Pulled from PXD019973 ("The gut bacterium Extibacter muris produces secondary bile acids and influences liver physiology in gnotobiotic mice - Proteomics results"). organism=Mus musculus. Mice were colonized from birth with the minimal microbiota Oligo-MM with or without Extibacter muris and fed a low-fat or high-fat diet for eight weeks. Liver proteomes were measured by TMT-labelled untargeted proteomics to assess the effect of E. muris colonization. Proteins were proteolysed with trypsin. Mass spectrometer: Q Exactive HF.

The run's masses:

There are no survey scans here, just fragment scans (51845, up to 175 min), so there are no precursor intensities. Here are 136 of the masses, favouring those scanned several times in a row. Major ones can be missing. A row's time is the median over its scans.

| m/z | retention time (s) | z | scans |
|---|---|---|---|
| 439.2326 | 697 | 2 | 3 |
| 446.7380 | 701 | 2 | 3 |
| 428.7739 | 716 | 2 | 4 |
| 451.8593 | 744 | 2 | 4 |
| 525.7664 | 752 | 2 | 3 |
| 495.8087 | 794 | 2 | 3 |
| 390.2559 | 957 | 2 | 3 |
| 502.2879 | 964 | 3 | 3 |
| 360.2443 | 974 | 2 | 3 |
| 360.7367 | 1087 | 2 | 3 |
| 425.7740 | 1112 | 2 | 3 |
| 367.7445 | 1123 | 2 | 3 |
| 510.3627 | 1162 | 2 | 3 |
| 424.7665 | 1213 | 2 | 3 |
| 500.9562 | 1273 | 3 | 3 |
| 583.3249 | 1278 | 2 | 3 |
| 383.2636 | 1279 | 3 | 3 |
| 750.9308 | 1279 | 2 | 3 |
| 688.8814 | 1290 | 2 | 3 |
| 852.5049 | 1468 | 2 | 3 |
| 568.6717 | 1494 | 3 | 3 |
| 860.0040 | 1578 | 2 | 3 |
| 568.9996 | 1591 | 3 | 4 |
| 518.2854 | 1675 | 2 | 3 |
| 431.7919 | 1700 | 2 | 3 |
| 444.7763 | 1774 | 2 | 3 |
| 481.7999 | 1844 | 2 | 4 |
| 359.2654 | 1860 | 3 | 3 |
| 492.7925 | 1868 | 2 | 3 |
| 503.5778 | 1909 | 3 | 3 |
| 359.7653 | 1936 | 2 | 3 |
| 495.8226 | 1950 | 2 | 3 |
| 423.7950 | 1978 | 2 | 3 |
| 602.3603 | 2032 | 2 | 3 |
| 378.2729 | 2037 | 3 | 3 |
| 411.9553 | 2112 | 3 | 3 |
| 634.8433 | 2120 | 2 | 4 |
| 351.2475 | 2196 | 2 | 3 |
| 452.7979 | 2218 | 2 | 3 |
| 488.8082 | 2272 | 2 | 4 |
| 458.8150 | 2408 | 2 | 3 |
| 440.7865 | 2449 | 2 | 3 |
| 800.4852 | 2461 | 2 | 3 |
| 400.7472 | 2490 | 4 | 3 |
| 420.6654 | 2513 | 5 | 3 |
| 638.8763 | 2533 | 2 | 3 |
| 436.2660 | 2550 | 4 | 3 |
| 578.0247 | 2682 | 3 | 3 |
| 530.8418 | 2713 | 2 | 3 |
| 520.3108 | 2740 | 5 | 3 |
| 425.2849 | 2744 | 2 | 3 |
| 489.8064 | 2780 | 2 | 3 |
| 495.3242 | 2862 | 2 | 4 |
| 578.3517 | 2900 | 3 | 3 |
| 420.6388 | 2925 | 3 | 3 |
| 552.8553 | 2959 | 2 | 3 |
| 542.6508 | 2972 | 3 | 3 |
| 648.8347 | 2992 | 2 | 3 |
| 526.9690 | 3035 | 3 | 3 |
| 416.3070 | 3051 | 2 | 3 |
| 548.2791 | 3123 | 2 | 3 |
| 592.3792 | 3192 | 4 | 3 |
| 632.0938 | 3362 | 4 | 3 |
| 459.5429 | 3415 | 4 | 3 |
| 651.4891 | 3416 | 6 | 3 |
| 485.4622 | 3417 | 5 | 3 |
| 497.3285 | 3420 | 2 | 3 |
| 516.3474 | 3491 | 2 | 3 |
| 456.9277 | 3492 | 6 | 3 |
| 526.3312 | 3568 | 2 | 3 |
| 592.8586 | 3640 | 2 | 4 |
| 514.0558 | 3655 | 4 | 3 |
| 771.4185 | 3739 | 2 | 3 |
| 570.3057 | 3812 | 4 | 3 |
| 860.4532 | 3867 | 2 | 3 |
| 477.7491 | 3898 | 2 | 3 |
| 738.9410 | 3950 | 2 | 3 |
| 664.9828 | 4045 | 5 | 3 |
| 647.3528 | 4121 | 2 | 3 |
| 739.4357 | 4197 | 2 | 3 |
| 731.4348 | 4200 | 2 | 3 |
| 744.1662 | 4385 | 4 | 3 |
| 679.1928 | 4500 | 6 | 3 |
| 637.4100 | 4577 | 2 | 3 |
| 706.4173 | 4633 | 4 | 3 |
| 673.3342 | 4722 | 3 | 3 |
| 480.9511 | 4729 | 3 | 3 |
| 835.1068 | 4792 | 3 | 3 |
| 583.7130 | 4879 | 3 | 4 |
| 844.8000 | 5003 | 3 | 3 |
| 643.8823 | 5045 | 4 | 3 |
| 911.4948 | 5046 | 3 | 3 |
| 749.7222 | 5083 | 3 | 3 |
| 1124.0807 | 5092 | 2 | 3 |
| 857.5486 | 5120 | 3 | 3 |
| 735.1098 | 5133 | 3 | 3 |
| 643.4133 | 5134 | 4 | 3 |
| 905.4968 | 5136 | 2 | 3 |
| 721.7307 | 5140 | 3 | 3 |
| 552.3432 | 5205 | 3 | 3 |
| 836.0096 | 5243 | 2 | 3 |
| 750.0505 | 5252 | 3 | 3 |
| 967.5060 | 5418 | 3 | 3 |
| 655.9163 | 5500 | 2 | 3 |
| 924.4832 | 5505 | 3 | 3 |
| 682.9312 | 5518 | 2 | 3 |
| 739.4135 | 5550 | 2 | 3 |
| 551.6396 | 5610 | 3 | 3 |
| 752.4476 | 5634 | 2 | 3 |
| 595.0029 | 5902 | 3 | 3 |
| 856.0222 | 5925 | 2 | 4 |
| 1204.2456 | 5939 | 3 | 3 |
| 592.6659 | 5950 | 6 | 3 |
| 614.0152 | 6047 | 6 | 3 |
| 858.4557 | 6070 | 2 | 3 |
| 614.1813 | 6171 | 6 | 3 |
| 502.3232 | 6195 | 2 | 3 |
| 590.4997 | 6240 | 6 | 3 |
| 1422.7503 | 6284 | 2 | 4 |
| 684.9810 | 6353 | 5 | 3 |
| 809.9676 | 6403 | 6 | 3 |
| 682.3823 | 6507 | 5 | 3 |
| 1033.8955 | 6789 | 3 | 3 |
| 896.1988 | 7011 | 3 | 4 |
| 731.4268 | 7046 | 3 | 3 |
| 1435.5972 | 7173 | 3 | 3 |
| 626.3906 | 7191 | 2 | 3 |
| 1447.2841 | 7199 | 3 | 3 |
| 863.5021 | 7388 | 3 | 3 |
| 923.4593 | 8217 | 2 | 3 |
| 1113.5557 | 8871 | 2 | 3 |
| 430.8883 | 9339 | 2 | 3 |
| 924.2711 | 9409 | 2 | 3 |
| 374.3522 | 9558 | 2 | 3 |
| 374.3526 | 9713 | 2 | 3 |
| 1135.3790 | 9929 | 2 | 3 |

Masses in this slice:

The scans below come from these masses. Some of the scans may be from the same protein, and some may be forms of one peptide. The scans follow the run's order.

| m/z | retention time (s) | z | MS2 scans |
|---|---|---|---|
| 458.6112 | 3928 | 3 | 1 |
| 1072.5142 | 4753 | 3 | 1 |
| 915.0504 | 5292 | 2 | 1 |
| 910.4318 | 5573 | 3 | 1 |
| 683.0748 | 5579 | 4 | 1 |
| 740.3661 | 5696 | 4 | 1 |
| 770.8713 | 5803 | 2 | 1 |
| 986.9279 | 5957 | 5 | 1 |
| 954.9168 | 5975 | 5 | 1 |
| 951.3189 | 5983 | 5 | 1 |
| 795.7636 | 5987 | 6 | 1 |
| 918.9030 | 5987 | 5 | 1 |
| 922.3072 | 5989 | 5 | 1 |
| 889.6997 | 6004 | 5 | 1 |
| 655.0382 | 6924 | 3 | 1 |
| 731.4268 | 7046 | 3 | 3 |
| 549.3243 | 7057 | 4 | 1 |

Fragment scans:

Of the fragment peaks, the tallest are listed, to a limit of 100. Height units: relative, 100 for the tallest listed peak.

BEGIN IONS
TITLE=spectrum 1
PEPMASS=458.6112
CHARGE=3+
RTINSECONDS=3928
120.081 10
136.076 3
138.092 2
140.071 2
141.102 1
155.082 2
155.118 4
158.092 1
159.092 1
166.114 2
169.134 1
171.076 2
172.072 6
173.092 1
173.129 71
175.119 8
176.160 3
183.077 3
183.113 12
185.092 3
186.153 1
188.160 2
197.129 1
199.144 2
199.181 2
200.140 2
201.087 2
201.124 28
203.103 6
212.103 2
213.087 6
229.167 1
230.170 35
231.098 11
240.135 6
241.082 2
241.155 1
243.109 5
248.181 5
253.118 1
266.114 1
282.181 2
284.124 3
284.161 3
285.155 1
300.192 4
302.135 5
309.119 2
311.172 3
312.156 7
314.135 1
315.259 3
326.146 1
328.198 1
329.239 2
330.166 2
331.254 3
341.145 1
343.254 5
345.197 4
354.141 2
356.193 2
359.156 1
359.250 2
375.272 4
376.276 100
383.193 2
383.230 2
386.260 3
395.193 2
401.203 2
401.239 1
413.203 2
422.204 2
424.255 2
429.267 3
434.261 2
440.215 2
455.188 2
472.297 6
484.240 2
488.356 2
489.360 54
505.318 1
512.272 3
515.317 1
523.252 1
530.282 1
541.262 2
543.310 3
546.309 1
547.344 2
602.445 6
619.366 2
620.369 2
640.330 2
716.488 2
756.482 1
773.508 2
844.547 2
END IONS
Peptide matches:
1. TVVTEAGNLLK[TMT6plex]	very strong
Source protein: Prosaposin (Psap, Q61207)
Explained peaks: 376.276 y1, 489.360 y2, 602.445 y3, 716.488 y4, 773.508 y5, 844.547 y6, 201.124 b2, 300.192 b3, 401.239 b4, 530.282 b5, 359.250 y1-NH3, 756.482 y5-NH3, 183.113 b2-H2O, 282.181 b3-H2O, 383.230 b4-H2O, 512.272 b5-H2O, 640.330 b7-H2O, 173.129 a2, 172.072 GN internal, 173.092 EA-CO internal, 183.077 EA-H2O internal, 199.144 VV internal, 201.087 EA internal, 203.103 TE-CO internal, 213.087 TE-H2O internal, 231.098 TE internal, 243.109 AGN internal, 284.124 TEA-H2O internal, 285.155 GNL internal, 302.135 TEA internal, 312.156 VTE-H2O internal, 330.166 VTE internal, 356.193 AGNL internal, 359.156 TEAG internal, 401.203 VTEA internal, 230.170 tag ion

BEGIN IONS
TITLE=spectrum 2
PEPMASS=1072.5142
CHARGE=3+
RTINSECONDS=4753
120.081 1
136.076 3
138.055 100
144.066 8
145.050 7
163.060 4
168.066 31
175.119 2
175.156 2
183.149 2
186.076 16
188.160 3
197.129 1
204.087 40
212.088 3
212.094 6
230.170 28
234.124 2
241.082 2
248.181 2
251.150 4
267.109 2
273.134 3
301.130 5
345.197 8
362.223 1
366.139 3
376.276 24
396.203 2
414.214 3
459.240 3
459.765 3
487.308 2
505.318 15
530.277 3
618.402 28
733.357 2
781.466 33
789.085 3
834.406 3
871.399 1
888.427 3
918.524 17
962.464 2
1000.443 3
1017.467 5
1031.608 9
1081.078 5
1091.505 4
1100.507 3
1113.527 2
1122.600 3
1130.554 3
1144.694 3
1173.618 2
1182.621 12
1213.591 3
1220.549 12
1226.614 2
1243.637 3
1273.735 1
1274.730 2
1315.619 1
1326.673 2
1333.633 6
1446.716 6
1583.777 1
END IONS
Peptide matches:
1. [TMT6plex]-DN[Glycan:HexNAc2Hex4]ATQEEILHYLEK[TMT6plex]	strong
Source protein: Prosaposin (Psap, Q61207)
Explained peaks: 376.276 y1, 505.318 y2, 618.402 y3, 781.466 y4, 918.524 y5, 459.765 y5^2, 1031.608 y6, 1144.694 y7, 1273.735 y8, 345.197 b1, 459.240 b2, 530.277 b3, 888.427 b6, 1017.467 b7, 1130.554 b8, 1243.637 b9, 487.308 y2-H2O, 871.399 b6-NH3, 1000.443 b7-NH3, 1113.527 b8-NH3, 1226.614 b9-NH3, 138.055 HexNAc fragment oxonium, 144.066 HexNAc fragment oxonium, 168.066 HexNAc-2H2O oxonium, 186.076 HexNAc-H2O oxonium, 204.087 HexNAc oxonium, 366.139 HexHexNAc oxonium, 1081.078 Y0^2, 1182.621 Y1^2, 251.150 LH internal, 273.134 HY-CO internal, 301.130 HY internal, 414.214 LHY internal, 136.076 immonium Y, 230.170 tag ion

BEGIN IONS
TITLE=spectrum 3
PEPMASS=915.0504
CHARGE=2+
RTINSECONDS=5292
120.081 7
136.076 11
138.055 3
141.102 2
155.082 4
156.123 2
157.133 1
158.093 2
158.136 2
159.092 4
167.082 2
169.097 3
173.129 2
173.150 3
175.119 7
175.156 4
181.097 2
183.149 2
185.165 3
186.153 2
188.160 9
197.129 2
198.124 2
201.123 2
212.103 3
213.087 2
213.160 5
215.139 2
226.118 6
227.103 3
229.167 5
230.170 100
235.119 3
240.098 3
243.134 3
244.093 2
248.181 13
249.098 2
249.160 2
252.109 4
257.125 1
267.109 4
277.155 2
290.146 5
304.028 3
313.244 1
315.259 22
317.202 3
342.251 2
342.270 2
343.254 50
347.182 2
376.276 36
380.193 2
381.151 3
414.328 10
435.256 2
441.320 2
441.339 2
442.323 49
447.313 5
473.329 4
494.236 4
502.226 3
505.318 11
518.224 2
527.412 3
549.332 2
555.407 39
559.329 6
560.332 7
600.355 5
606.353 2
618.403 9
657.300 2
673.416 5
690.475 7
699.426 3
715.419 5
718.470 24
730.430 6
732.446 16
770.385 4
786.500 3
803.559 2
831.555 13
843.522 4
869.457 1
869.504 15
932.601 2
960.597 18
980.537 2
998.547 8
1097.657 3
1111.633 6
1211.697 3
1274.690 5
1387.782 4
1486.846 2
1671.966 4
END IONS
Peptide matches:
1. [TMT6plex]-LVLYLEHNLEK[TMT6plex]	very strong
Source protein: Prosaposin (Psap, Q61207)
Explained peaks: 376.276 y1, 505.318 y2, 618.403 y3, 732.446 y4, 869.504 y5, 435.256 y5^2, 998.547 y6, 1111.633 y7, 1274.690 y8, 1387.782 y9, 1486.846 y10, 343.254 b1, 442.323 b2, 555.407 b3, 718.470 b4, 831.555 b5, 960.597 b6, 1097.657 b7, 549.332 b7^2, 1211.697 b8, 606.353 b8^2, 715.419 y4-NH3, 980.537 y6-H2O, 315.259 a1, 414.328 a2, 527.412 a3, 690.475 a4, 803.559 a5, 932.601 a6, 185.165 VL-CO internal, 213.160 VL internal, 215.139 LE-CO internal, 243.134 LE internal, 249.098 EH-H2O internal, 249.160 LY-CO internal, 252.109 HN internal, 267.109 EH internal, 277.155 LY internal, 380.193 LEH internal, 381.151 EHN internal, 494.236 LEHN internal, 136.076 immonium Y, 230.170 tag ion

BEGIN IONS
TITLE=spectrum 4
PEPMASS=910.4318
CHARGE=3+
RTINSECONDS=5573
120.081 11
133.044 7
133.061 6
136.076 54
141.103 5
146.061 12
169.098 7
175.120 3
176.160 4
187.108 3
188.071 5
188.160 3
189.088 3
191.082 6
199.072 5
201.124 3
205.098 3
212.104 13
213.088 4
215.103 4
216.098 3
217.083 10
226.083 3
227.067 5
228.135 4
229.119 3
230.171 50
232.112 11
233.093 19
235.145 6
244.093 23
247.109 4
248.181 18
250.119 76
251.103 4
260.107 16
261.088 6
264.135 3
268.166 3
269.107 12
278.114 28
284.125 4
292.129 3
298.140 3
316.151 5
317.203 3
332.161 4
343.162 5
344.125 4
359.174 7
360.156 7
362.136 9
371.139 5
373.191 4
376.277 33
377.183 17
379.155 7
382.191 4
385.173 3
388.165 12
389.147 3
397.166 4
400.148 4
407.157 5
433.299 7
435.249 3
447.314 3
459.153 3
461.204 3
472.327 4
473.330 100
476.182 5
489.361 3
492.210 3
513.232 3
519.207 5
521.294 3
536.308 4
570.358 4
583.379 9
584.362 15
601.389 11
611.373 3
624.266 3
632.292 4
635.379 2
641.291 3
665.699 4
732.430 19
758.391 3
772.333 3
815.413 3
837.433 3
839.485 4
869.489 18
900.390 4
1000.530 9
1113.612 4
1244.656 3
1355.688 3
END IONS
Peptide matches:
1. NYVDQYSEVC[Carbamidomethyl]VQMLMHMQPK[TMT6plex]	very strong
Source protein: a variant or close relative of Prosaposin (Psap, Q61207)
Explained peaks: 376.277 y1, 473.330 y2, 601.389 y3, 732.430 y4, 869.489 y5, 435.249 y5^2, 1000.530 y6, 1113.612 y7, 1244.656 y8, 278.114 b2, 377.183 b3, 492.210 b4, 583.379 y3-H2O, 584.362 y3-NH3, 1355.688 y9-NH3, 260.107 b2-H2O, 261.088 b2-NH3, 359.174 b3-H2O, 360.156 b3-NH3, 250.119 a2, 187.108 VD-CO internal, 189.088 SE-CO internal, 199.072 SE-H2O internal, 201.124 EV-CO internal, 215.103 VD internal, 216.098 DQ-CO internal, 217.083 SE internal, 228.135 VQ internal, 229.119 EV internal, 233.093 YS-H2O internal, 244.093 DQ internal, 251.103 YS internal, 264.135 QY-CO internal, 269.107 MH internal, 292.129 QY internal, 298.140 SEV-H2O internal, 316.151 SEV internal, 343.162 VDQ internal, 371.139 EVC[Carbamidomethyl]-H2O internal, 373.191 QML internal, 382.191 LMH internal, 388.165 C[Carbamidomethyl]VQ internal, 389.147 EVC[Carbamidomethyl] internal, 397.166 HMQ internal, 400.148 MHM internal, 407.157 DQY internal, 476.182 SEVC[Carbamidomethyl] internal, 513.232 MLMH internal, 519.207 C[Carbamidomethyl]VQM internal, 133.044 immonium C(cam), 136.076 immonium Y, 230.171 tag ion

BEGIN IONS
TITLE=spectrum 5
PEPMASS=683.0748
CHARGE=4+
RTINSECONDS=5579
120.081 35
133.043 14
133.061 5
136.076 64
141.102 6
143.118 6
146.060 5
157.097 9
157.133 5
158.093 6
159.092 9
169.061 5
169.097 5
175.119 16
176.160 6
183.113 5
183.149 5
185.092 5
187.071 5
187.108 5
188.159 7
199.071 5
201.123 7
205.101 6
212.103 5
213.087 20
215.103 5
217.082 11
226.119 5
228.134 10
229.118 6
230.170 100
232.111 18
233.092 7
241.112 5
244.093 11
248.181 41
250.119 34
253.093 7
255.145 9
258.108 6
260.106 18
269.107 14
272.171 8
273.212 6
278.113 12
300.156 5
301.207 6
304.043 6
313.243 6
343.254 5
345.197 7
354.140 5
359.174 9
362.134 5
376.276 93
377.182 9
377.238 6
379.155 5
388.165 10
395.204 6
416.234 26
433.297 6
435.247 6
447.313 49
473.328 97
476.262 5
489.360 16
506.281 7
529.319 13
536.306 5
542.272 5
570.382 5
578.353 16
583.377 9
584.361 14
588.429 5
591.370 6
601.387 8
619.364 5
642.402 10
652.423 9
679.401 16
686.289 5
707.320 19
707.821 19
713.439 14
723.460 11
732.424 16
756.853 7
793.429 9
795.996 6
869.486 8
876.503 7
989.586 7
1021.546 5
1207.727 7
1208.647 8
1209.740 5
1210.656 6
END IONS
The same neutral mass as scan 4, at another charge and at about the same time. Shared peaks include that scan's b2, b3, y1, y2, y3, y4, y5 and y5^2.
Peptide matches:
1. NYVDQYSEVC[Carbamidomethyl]VQMLMHMQPK[TMT6plex]	strong
Source protein: a variant or close relative of Prosaposin (Psap, Q61207)
Explained peaks: 376.276 y1, 473.328 y2, 601.387 y3, 732.424 y4, 869.486 y5, 435.247 y5^2, 278.113 b2, 377.182 b3, 583.377 y3-H2O, 584.361 y3-NH3, 260.106 b2-H2O, 359.174 b3-H2O, 250.119 a2, 388.165 C[Carbamidomethyl]VQ internal, 133.043 immonium C(cam), 136.076 immonium Y, 230.170 tag ion

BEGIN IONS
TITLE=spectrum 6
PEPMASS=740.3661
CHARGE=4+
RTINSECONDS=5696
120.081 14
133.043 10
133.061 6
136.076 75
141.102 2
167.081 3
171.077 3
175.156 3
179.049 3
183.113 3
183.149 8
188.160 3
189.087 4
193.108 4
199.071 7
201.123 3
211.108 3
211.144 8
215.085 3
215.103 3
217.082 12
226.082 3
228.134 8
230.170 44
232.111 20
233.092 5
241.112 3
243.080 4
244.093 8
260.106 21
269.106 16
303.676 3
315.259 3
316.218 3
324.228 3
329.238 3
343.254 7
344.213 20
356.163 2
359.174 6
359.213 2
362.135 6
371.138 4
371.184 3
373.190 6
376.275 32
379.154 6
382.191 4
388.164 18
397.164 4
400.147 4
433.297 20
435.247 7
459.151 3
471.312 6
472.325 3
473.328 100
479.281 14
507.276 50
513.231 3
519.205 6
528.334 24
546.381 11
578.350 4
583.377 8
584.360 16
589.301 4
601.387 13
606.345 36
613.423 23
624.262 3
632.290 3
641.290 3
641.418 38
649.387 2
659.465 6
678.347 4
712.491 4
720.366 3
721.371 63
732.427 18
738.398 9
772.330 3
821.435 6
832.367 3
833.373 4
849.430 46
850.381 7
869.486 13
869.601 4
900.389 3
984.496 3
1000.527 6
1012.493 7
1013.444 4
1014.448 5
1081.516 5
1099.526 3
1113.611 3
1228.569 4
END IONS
Against scan 4, this peptide measures about 229.16 Da heavier. Shared peaks include that scan's y1, y2, y3, y4, y5, y5^2, y6 and y7. Moved by the same mass: scan 4's b2 to 507.276, b3 to 606.345, b4 to 721.371.
Peptide matches:
1. [TMT6plex]-NYVDQYSEVC[Carbamidomethyl]VQMLMHMQPK[TMT6plex]	very strong
Source protein: a variant or close relative of Prosaposin (Psap, Q61207)
Explained peaks: 376.275 y1, 473.328 y2, 601.387 y3, 732.427 y4, 869.486 y5, 435.247 y5^2, 1000.527 y6, 1113.611 y7, 344.213 b1, 507.276 b2, 606.345 b3, 721.371 b4, 849.430 b5, 1012.493 b6, 1099.526 b7, 1228.569 b8, 583.377 y3-H2O, 584.360 y3-NH3, 678.347 y9-NH3^2, 1081.516 b7-H2O, 316.218 a1, 479.281 a2, 578.350 a3, 821.435 a5, 984.496 a6, 189.087 SE-CO internal, 199.071 SE-H2O internal, 215.103 VD internal, 217.082 SE internal, 228.134 VQ internal, 232.111 VC[Carbamidomethyl]-CO internal, 241.112 MH-CO internal, 244.093 DQ internal, 260.106 VC[Carbamidomethyl] internal, 269.106 MH internal, 359.174 VC[Carbamidomethyl]V internal, 373.190 QML internal, 382.191 LMH internal, 388.164 C[Carbamidomethyl]VQ internal, 397.164 HMQ internal, 400.147 MHM internal, 513.231 MLMH internal, 519.205 C[Carbamidomethyl]VQM internal, 133.043 immonium C(cam), 136.076 immonium Y, 230.170 tag ion

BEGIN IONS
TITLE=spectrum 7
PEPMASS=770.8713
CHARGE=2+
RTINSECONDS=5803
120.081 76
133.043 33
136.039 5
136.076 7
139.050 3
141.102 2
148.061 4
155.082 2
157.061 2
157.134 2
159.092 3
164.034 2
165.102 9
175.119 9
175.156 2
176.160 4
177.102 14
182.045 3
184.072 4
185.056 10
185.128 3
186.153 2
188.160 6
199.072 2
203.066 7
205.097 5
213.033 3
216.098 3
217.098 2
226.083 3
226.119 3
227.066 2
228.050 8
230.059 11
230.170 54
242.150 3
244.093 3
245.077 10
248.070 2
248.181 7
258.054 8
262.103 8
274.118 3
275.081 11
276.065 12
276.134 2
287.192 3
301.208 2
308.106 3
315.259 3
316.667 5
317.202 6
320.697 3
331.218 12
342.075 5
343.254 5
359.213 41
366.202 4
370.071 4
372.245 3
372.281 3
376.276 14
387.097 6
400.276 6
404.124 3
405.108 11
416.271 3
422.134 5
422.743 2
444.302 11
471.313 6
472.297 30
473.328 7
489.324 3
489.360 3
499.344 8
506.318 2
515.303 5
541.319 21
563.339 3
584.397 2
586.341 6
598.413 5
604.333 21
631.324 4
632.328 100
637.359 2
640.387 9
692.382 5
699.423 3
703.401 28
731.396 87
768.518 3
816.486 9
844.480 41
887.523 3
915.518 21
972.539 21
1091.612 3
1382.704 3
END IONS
Peptide matches:
1. [TMT6plex]-EIC[Carbamidomethyl]VLAGFC[Carbamidomethyl]NE	very strong
Source protein: Prosaposin (Psap, Q61207)
Explained peaks: 148.061 y1, 262.103 y2, 422.134 y3, 359.213 b1, 472.297 b2, 632.328 b3, 731.396 b4, 844.480 b5, 915.518 b6, 972.539 b7, 244.093 y2-H2O, 245.077 y2-NH3, 404.124 y3-H2O, 405.108 y3-NH3, 331.218 a1, 444.302 a2, 604.333 a3, 703.401 a4, 816.486 a5, 887.523 a6, 157.134 LA-CO internal, 177.102 GF-CO internal, 185.128 LA internal, 205.097 GF internal, 242.150 LAG internal, 275.081 C[Carbamidomethyl]N internal, 276.134 AGF internal, 308.106 FC[Carbamidomethyl] internal, 120.081 immonium F, 133.043 immonium C(cam), 230.170 tag ion

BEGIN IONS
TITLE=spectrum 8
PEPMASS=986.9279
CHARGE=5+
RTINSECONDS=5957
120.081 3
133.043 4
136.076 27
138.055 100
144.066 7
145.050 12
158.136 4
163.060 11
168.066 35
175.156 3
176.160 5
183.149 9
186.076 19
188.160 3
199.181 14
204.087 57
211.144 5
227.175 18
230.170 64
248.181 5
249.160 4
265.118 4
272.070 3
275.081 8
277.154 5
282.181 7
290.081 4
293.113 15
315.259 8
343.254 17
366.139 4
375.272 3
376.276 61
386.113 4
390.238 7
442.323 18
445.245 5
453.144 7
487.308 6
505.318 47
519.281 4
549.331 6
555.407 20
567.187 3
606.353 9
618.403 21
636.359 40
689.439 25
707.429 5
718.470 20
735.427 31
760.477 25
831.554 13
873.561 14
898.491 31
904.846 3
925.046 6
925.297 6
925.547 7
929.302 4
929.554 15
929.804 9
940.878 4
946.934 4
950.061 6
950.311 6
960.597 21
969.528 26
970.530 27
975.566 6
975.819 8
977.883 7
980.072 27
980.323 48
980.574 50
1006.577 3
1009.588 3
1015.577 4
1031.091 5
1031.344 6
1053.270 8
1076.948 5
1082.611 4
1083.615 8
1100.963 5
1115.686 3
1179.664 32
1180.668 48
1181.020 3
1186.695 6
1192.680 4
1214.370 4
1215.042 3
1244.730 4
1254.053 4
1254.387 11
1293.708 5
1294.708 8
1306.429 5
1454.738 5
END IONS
Peptide matches:
1. [TMT6plex]-LVLYLEHNLEK[TMT6plex]N[Glycan:HexNAc2Hex5]STK[TMT6plex]EEILAALEK[TMT6plex]	strong
Source protein: Prosaposin (Psap, Q61207)
Explained peaks: 376.276 y1, 505.318 y2, 618.403 y3, 689.439 y4, 760.477 y5, 873.561 y6, 1115.686 y8, 1244.730 y9, 343.254 b1, 442.323 b2, 555.407 b3, 718.470 b4, 831.554 b5, 960.597 b6, 549.331 b7^2, 606.353 b8^2, 1006.577 b13^2, 487.308 y2-H2O, 1186.695 y15-H2O^2, 315.259 a1, 138.055 HexNAc fragment oxonium, 144.066 HexNAc fragment oxonium, 168.066 HexNAc-2H2O oxonium, 186.076 HexNAc-H2O oxonium, 204.087 HexNAc oxonium, 366.139 HexHexNAc oxonium, 929.302 Y0^4, 980.072 Y1^4, 1306.429 Y1^3, 199.181 IL-CO internal, 227.175 IL internal, 249.160 LY-CO internal, 277.154 LY internal, 390.238 LYL internal, 519.281 LYLE internal, 136.076 immonium Y, 230.170 tag ion, 929.554 Y0^4 M+1, 929.804 Y0^4 M+2, 980.323 Y1^4 M+1, 980.574 Y1^4 M+2

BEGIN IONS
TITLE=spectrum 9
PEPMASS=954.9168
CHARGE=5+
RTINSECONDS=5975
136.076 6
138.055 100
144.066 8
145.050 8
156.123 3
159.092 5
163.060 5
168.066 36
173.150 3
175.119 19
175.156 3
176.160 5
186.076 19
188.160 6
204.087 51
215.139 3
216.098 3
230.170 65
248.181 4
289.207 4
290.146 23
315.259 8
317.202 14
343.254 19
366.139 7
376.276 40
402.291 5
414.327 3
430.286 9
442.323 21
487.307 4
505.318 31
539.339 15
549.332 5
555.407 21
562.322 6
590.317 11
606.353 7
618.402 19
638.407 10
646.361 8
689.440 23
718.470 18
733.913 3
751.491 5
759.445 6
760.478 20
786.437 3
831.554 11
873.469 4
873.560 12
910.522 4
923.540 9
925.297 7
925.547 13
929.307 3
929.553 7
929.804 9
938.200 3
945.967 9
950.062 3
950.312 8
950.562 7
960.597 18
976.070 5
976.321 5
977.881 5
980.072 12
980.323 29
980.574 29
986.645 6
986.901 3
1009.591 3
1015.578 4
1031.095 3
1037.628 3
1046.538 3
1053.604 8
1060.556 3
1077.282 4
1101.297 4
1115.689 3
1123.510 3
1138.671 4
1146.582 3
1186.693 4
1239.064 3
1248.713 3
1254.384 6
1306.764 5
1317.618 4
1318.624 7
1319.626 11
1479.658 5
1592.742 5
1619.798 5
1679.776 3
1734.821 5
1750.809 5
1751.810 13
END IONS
Peptide matches:
1. [TMT6plex]-LVLYLEHNLEK[TMT6plex]NSTK[TMT6plex]EEILAALEK[TMT6plex] carrying about 1054 Da of N-glycan of unsettled composition, taking the precursor as the M+2 isotope peak	strong
Source protein: Prosaposin (Psap, Q61207)
Explained peaks: 376.276 y1, 505.318 y2, 618.402 y3, 689.440 y4, 760.478 y5, 873.560 y6, 986.645 y7, 1115.689 y8, 343.254 b1, 442.323 b2, 555.407 b3, 718.470 b4, 831.554 b5, 960.597 b6, 549.332 b7^2, 606.353 b8^2, 487.307 y2-H2O, 1186.693 y15-H2O^2, 1306.764 b9-H2O, 315.259 a1, 414.327 a2, 138.055 HexNAc fragment oxonium, 144.066 HexNAc fragment oxonium, 168.066 HexNAc-2H2O oxonium, 186.076 HexNAc-H2O oxonium, 204.087 HexNAc oxonium, 366.139 HexHexNAc oxonium, 929.307 Y0^4, 980.072 Y1^4, 136.076 immonium Y, 230.170 tag ion, 929.553 Y0^4 M+1, 929.804 Y0^4 M+2, 980.323 Y1^4 M+1, 980.574 Y1^4 M+2

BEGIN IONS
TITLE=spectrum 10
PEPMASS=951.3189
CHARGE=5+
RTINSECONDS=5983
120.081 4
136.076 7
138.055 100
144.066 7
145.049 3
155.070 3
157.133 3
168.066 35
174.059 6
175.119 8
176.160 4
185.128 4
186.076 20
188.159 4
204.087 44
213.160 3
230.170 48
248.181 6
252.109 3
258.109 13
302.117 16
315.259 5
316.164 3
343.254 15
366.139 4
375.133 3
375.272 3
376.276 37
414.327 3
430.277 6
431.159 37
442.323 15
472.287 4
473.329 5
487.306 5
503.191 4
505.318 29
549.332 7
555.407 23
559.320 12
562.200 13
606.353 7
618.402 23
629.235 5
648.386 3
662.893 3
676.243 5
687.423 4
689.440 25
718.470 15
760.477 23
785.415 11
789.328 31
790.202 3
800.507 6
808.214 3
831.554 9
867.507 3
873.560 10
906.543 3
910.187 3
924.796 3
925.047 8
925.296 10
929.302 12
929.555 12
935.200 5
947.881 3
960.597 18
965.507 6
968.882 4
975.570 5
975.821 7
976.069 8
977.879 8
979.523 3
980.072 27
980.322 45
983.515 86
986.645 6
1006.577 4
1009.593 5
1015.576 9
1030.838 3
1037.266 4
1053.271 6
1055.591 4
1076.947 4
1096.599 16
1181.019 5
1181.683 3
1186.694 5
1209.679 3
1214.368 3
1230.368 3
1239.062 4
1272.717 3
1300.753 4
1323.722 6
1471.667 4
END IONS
Peptide matches:
1. [TMT6plex]-LVLYLEHNLEK[TMT6plex]NSTK[TMT6plex]EEILAALEK[TMT6plex] with an N-glycan of about 1038 Da, composition not settled	strong
Source protein: Prosaposin (Psap, Q61207)
Explained peaks: 376.276 y1, 505.318 y2, 618.402 y3, 689.440 y4, 760.477 y5, 873.560 y6, 986.645 y7, 343.254 b1, 442.323 b2, 555.407 b3, 718.470 b4, 831.554 b5, 960.597 b6, 549.332 b7^2, 606.353 b8^2, 662.893 b9^2, 1006.577 b13^2, 910.187 b17^3, 947.881 b18^3, 487.306 y2-H2O, 1186.694 y15-H2O^2, 1300.753 y17-NH3^2, 315.259 a1, 414.327 a2, 138.055 HexNAc fragment oxonium, 144.066 HexNAc fragment oxonium, 168.066 HexNAc-2H2O oxonium, 186.076 HexNAc-H2O oxonium, 204.087 HexNAc oxonium, 366.139 HexHexNAc oxonium, 929.302 Y0^4, 980.072 Y1^4, 1030.838 Y2^4, 157.133 LA-CO internal, 185.128 LA internal, 213.160 VL internal, 252.109 HN internal, 136.076 immonium Y, 230.170 tag ion, 929.555 Y0^4 M+1, 980.322 Y1^4 M+1

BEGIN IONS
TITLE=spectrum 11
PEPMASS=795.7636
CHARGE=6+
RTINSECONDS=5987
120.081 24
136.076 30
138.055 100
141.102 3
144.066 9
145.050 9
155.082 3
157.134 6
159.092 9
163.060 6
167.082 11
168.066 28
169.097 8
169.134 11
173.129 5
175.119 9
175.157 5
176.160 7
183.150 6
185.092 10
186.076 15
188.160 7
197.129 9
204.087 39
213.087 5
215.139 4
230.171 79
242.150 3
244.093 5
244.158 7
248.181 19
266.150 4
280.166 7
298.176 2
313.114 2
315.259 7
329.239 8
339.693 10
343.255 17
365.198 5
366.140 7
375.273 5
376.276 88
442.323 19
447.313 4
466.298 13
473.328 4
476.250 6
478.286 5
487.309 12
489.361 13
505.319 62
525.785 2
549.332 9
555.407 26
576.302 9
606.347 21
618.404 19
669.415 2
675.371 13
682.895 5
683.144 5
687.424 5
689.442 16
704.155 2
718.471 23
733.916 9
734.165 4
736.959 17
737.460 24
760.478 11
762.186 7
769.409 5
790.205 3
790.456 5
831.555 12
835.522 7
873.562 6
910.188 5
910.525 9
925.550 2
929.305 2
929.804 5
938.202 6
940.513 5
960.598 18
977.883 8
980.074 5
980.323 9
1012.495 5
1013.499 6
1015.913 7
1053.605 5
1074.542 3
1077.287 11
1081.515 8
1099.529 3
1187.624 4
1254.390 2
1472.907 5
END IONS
Peptide matches:
1. [TMT6plex]-LVLYLEHNLEK[TMT6plex]NSTK[TMT6plex]EEILAALEK[TMT6plex] carrying about 1054 Da of N-glycan of unsettled composition, taking the precursor as the M+1 isotope peak	strong
Source protein: Prosaposin (Psap, Q61207)
Explained peaks: 376.276 y1, 505.319 y2, 618.404 y3, 689.442 y4, 760.478 y5, 873.562 y6, 343.255 b1, 442.323 b2, 555.407 b3, 718.471 b4, 831.555 b5, 960.598 b6, 549.332 b7^2, 910.188 b17^3, 487.309 y2-H2O, 244.158 y2-H2O^2, 315.259 a1, 138.055 HexNAc fragment oxonium, 144.066 HexNAc fragment oxonium, 168.066 HexNAc-2H2O oxonium, 186.076 HexNAc-H2O oxonium, 204.087 HexNAc oxonium, 366.140 HexHexNAc oxonium, 929.305 Y0^4, 980.074 Y1^4, 136.076 immonium Y, 230.171 tag ion, 910.525 b17^3 M+1, 980.323 Y1^4 M+1

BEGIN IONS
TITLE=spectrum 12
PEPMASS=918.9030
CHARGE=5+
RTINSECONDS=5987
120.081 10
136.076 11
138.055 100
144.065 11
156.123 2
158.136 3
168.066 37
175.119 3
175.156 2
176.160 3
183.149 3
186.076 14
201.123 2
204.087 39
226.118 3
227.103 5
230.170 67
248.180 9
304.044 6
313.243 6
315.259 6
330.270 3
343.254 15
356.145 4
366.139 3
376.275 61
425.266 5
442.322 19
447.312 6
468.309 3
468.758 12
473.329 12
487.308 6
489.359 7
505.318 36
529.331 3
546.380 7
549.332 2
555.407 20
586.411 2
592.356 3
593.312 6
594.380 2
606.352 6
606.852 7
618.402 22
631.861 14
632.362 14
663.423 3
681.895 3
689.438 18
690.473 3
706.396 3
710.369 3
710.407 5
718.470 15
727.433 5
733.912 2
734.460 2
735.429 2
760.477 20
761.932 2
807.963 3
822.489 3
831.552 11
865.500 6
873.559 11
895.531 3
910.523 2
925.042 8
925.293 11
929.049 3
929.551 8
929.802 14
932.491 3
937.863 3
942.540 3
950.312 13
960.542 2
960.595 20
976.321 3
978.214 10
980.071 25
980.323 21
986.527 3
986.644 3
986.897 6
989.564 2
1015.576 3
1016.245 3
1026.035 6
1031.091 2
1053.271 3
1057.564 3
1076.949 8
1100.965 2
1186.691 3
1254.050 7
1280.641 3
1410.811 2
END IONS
Peptide matches: not identified

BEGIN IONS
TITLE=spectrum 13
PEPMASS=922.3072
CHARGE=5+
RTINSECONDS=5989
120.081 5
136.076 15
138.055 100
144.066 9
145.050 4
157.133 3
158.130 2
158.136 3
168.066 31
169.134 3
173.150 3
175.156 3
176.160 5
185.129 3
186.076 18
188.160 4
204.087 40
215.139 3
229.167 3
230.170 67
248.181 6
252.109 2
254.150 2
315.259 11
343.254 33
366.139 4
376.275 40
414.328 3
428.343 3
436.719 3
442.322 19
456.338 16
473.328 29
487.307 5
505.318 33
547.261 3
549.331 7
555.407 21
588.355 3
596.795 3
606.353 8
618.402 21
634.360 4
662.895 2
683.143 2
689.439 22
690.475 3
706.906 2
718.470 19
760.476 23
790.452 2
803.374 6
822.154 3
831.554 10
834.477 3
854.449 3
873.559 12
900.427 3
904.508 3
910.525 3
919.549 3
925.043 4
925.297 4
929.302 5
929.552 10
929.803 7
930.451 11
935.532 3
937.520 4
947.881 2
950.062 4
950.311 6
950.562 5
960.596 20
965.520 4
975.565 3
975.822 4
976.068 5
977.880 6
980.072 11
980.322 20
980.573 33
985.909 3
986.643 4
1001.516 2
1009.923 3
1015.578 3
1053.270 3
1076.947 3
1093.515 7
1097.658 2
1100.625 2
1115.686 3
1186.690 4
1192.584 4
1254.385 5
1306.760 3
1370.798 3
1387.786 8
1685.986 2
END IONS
Peptide matches:
1. [TMT6plex]-LVLYLEHNLEK[TMT6plex]NSTK[TMT6plex]EEILAALEK[TMT6plex], glycosylated (about 892 Da of glycan, composition uncertain), taking the precursor as the M+1 isotope peak	strong
Source protein: Prosaposin (Psap, Q61207)
Explained peaks: 376.275 y1, 505.318 y2, 618.402 y3, 689.439 y4, 760.476 y5, 873.559 y6, 986.643 y7, 1115.686 y8, 343.254 b1, 442.322 b2, 555.407 b3, 718.470 b4, 831.554 b5, 960.596 b6, 1097.658 b7, 549.331 b7^2, 606.353 b8^2, 662.895 b9^2, 947.881 b18^3, 487.307 y2-H2O, 1306.760 b9-H2O, 315.259 a1, 414.328 a2, 690.475 a4, 138.055 HexNAc fragment oxonium, 144.066 HexNAc fragment oxonium, 168.066 HexNAc-2H2O oxonium, 186.076 HexNAc-H2O oxonium, 204.087 HexNAc oxonium, 366.139 HexHexNAc oxonium, 929.302 Y0^4, 980.072 Y1^4, 157.133 LA-CO internal, 185.129 LA internal, 252.109 HN internal, 588.355 TK[TMT6plex]E internal, 136.076 immonium Y, 230.170 tag ion, 929.552 Y0^4 M+1, 929.803 Y0^4 M+2, 980.322 Y1^4 M+1, 980.573 Y1^4 M+2

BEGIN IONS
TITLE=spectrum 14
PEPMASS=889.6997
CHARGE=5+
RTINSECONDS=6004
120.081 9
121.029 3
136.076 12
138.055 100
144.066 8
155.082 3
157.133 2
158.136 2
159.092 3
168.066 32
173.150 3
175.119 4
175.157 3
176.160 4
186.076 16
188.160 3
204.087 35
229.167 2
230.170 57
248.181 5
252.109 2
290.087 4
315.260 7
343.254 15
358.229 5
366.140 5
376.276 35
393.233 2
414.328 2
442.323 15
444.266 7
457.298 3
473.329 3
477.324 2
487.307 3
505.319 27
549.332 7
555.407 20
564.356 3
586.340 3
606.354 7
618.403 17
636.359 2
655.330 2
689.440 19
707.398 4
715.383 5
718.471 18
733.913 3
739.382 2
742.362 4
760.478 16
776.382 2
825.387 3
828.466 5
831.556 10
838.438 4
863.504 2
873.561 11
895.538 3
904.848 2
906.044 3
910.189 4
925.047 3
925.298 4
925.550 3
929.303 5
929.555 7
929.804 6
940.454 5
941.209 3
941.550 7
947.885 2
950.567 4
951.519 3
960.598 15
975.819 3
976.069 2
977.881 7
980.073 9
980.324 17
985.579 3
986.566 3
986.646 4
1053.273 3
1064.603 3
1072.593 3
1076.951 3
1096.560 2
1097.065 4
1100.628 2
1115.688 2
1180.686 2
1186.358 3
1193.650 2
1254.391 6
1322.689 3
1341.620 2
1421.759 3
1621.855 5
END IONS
Peptide matches:
1. [TMT6plex]-LVLYLEHNLEK[TMT6plex]N[Glycan:HexNAc2Hex2]STK[TMT6plex]EEILAALEK[TMT6plex]	strong
Source protein: Prosaposin (Psap, Q61207)
Explained peaks: 376.276 y1, 505.319 y2, 618.403 y3, 689.440 y4, 760.478 y5, 873.561 y6, 986.646 y7, 1115.688 y8, 895.538 y12^2, 343.254 b1, 442.323 b2, 555.407 b3, 718.471 b4, 831.556 b5, 960.598 b6, 549.332 b7^2, 606.354 b8^2, 906.044 b11^2, 910.189 b17^3, 947.885 b18^3, 985.579 b19^3, 487.307 y2-H2O, 315.260 a1, 414.328 a2, 138.055 HexNAc fragment oxonium, 144.066 HexNAc fragment oxonium, 168.066 HexNAc-2H2O oxonium, 186.076 HexNAc-H2O oxonium, 204.087 HexNAc oxonium, 366.140 HexHexNAc oxonium, 929.303 Y0^4, 980.073 Y1^4, 252.109 HN internal, 136.076 immonium Y, 230.170 tag ion, 929.555 Y0^4 M+1, 929.804 Y0^4 M+2, 980.324 Y1^4 M+1

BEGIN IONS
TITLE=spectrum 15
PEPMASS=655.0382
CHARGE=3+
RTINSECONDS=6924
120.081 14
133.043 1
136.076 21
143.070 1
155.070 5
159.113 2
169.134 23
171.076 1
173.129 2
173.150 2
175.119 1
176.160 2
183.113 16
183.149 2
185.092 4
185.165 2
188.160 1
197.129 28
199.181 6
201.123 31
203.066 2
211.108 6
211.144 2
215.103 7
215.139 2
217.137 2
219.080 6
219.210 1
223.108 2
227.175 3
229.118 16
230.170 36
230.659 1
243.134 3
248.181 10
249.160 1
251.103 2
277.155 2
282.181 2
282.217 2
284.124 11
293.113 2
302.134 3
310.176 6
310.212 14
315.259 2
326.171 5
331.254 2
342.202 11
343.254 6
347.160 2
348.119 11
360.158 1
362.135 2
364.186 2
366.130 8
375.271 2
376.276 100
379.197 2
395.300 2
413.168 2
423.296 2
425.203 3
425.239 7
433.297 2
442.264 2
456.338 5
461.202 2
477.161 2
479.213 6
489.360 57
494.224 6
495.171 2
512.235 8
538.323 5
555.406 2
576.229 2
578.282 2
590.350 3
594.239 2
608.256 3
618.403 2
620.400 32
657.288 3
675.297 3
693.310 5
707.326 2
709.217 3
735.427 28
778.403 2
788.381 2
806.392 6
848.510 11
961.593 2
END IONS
Peptide matches:
1. EVVDSYLPVILDMIK[TMT6plex]	very strong
Source protein: Prosaposin (Psap, Q61207)
Explained peaks: 376.276 y1, 489.360 y2, 620.400 y3, 735.427 y4, 848.510 y5, 961.593 y6, 229.118 b2, 693.310 b6, 806.392 b7, 211.108 b2-H2O, 310.176 b3-H2O, 425.203 b4-H2O, 512.235 b5-H2O, 675.297 b6-H2O, 788.381 b7-H2O, 201.123 a2, 778.403 a7, 169.134 PV-CO internal, 183.149 LP-CO internal, 197.129 PV internal, 199.181 IL-CO internal, 203.066 DS internal, 211.144 LP internal, 215.103 VD internal, 223.108 SY-CO internal, 227.175 IL internal, 249.160 YL-CO internal, 251.103 SY internal, 277.155 YL internal, 284.124 VDS-H2O internal, 302.134 VDS internal, 310.212 LPV internal, 342.202 ILD internal, 348.119 DSY-H2O internal, 360.158 LDM internal, 364.186 SYL internal, 366.130 DSY internal, 423.296 LPVI internal, 479.213 DSYL internal, 538.323 PVILD internal, 136.076 immonium Y, 230.170 tag ion

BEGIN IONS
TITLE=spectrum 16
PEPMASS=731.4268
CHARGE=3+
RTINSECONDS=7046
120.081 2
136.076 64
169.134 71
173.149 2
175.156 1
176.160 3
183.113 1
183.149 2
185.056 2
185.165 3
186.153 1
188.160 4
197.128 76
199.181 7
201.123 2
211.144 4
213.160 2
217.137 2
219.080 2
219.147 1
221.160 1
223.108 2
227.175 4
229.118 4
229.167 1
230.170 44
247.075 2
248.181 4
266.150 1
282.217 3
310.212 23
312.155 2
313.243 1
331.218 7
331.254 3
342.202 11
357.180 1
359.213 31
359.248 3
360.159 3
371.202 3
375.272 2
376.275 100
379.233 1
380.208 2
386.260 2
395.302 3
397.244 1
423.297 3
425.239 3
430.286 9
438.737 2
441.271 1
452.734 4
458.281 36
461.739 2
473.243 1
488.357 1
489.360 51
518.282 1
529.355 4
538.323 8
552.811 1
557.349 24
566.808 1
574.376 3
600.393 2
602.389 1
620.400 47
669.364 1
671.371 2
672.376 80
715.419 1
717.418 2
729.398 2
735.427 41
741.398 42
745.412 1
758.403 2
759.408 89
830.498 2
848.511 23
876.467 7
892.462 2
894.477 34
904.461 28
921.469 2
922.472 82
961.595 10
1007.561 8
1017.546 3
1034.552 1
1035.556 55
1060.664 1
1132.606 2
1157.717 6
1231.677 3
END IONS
Against scan 15, this peptide measures about 229.17 Da heavier. Recurring here: scan 15's y1, y2, y3, y4, y5 and y6. Shifted by that mass: that scan's b2 to 458.281, b6 to 922.472, b7 to 1035.556.
Peptide matches:
1. [TMT6plex]-EVVDSYLPVILDMIK[TMT6plex]	very strong
Source protein: Prosaposin (Psap, Q61207)
Explained peaks: 376.275 y1, 489.360 y2, 620.400 y3, 735.427 y4, 848.511 y5, 961.595 y6, 1060.664 y7, 1157.717 y8, 359.213 b1, 458.281 b2, 557.349 b3, 672.376 b4, 759.408 b5, 922.472 b6, 1035.556 b7, 1132.606 b8, 1231.677 b9, 359.248 y1-NH3, 602.389 y3-H2O, 717.418 y4-H2O, 830.498 y5-H2O, 741.398 b5-H2O, 904.461 b6-H2O, 1017.546 b7-H2O, 331.218 a1, 430.286 a2, 529.355 a3, 894.477 a6, 1007.561 a7, 169.134 PV-CO internal, 183.149 LP-CO internal, 185.165 VI-CO internal, 197.128 PV internal, 199.181 IL-CO internal, 201.123 LD-CO internal, 211.144 LP internal, 213.160 VI internal, 219.080 DM-CO internal, 227.175 IL internal, 229.118 LD internal, 247.075 DM internal, 310.212 LPV internal, 342.202 ILD internal, 360.159 LDM internal, 423.297 LPVI internal, 441.271 VILD internal, 473.243 ILDM internal, 538.323 PVILD internal, 669.364 PVILDM internal, 136.076 immonium Y, 230.170 tag ion

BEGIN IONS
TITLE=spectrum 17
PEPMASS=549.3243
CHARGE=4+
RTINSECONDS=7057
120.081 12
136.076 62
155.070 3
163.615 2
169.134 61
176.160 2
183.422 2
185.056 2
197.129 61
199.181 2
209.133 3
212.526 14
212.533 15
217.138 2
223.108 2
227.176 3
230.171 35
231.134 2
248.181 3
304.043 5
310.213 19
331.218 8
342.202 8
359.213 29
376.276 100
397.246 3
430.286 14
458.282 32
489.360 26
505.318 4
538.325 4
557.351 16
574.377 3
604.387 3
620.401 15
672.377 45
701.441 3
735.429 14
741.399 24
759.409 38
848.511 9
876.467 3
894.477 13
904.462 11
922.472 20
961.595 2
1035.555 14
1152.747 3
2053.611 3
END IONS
Peptide matches:
1. [TMT6plex]-EVVDSYLPVILDMIK[TMT6plex] via the M+2 peak	very strong
Source protein: Prosaposin (Psap, Q61207)
Explained peaks: 376.276 y1, 489.360 y2, 620.401 y3, 735.429 y4, 848.511 y5, 961.595 y6, 359.213 b1, 458.282 b2, 557.351 b3, 672.377 b4, 759.409 b5, 922.472 b6, 1035.555 b7, 741.399 b5-H2O, 904.462 b6-H2O, 331.218 a1, 430.286 a2, 894.477 a6, 169.134 PV-CO internal, 197.129 PV internal, 199.181 IL-CO internal, 227.176 IL internal, 310.213 LPV internal, 342.202 ILD internal, 538.325 PVILD internal, 136.076 immonium Y, 230.171 tag ion

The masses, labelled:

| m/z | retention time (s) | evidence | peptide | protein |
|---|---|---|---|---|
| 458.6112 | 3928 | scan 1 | TVVTEAGNLLK[TMT6plex] | Psap |
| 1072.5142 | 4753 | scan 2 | [TMT6plex]-DN[Glycan:HexNAc2Hex4]ATQEEILHYLEK[TMT6plex] | Psap |
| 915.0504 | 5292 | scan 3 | [TMT6plex]-LVLYLEHNLEK[TMT6plex] | Psap |
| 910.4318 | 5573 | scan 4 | NYVDQYSEVC[Carbamidomethyl]VQMLMHMQPK[TMT6plex] | a variant or close relative of Psap |
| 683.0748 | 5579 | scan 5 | NYVDQYSEVC[Carbamidomethyl]VQMLMHMQPK[TMT6plex] | a variant or close relative of Psap |
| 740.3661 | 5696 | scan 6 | [TMT6plex]-NYVDQYSEVC[Carbamidomethyl]VQMLMHMQPK[TMT6plex] | a variant or close relative of Psap |
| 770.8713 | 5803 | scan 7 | [TMT6plex]-EIC[Carbamidomethyl]VLAGFC[Carbamidomethyl]NE | Psap |
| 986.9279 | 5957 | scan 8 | [TMT6plex]-LVLYLEHNLEK[TMT6plex]N[Glycan:HexNAc2Hex5]STK[TMT6plex]EEILAALEK[TMT6plex] | Psap |
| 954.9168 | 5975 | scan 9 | [TMT6plex]-LVLYLEHNLEK[TMT6plex]NSTK[TMT6plex]EEILAALEK[TMT6plex] carrying about 1054 Da of N-glycan of unsettled composition, taking the precursor as the M+2 isotope peak | Psap |
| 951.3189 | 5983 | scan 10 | [TMT6plex]-LVLYLEHNLEK[TMT6plex]NSTK[TMT6plex]EEILAALEK[TMT6plex] carrying about 1038 Da of N-glycan of unsettled composition | Psap |
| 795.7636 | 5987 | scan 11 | [TMT6plex]-LVLYLEHNLEK[TMT6plex]NSTK[TMT6plex]EEILAALEK[TMT6plex], glycosylated (about 1054 Da of glycan, composition uncertain), taking the precursor as the M+1 isotope peak | Psap |
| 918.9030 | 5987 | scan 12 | unlabelled | - |
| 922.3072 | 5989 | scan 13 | [TMT6plex]-LVLYLEHNLEK[TMT6plex]NSTK[TMT6plex]EEILAALEK[TMT6plex] with an N-glycan of about 892 Da, composition not settled, taking the precursor as the M+1 isotope peak | Psap |
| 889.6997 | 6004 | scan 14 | [TMT6plex]-LVLYLEHNLEK[TMT6plex]N[Glycan:HexNAc2Hex2]STK[TMT6plex]EEILAALEK[TMT6plex] | Psap |
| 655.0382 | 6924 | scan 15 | EVVDSYLPVILDMIK[TMT6plex] | Psap |
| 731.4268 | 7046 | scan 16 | [TMT6plex]-EVVDSYLPVILDMIK[TMT6plex] | Psap |
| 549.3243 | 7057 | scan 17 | [TMT6plex]-EVVDSYLPVILDMIK[TMT6plex] via the M+2 peak | Psap |

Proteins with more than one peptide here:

- Scans 1, 2, 3, 4, 5, 6, 7, 8, 9, 10, 11, 13, 14, 15, 16 and 17: 7 peptides of Prosaposin (Psap, Q61207) or of its close relatives.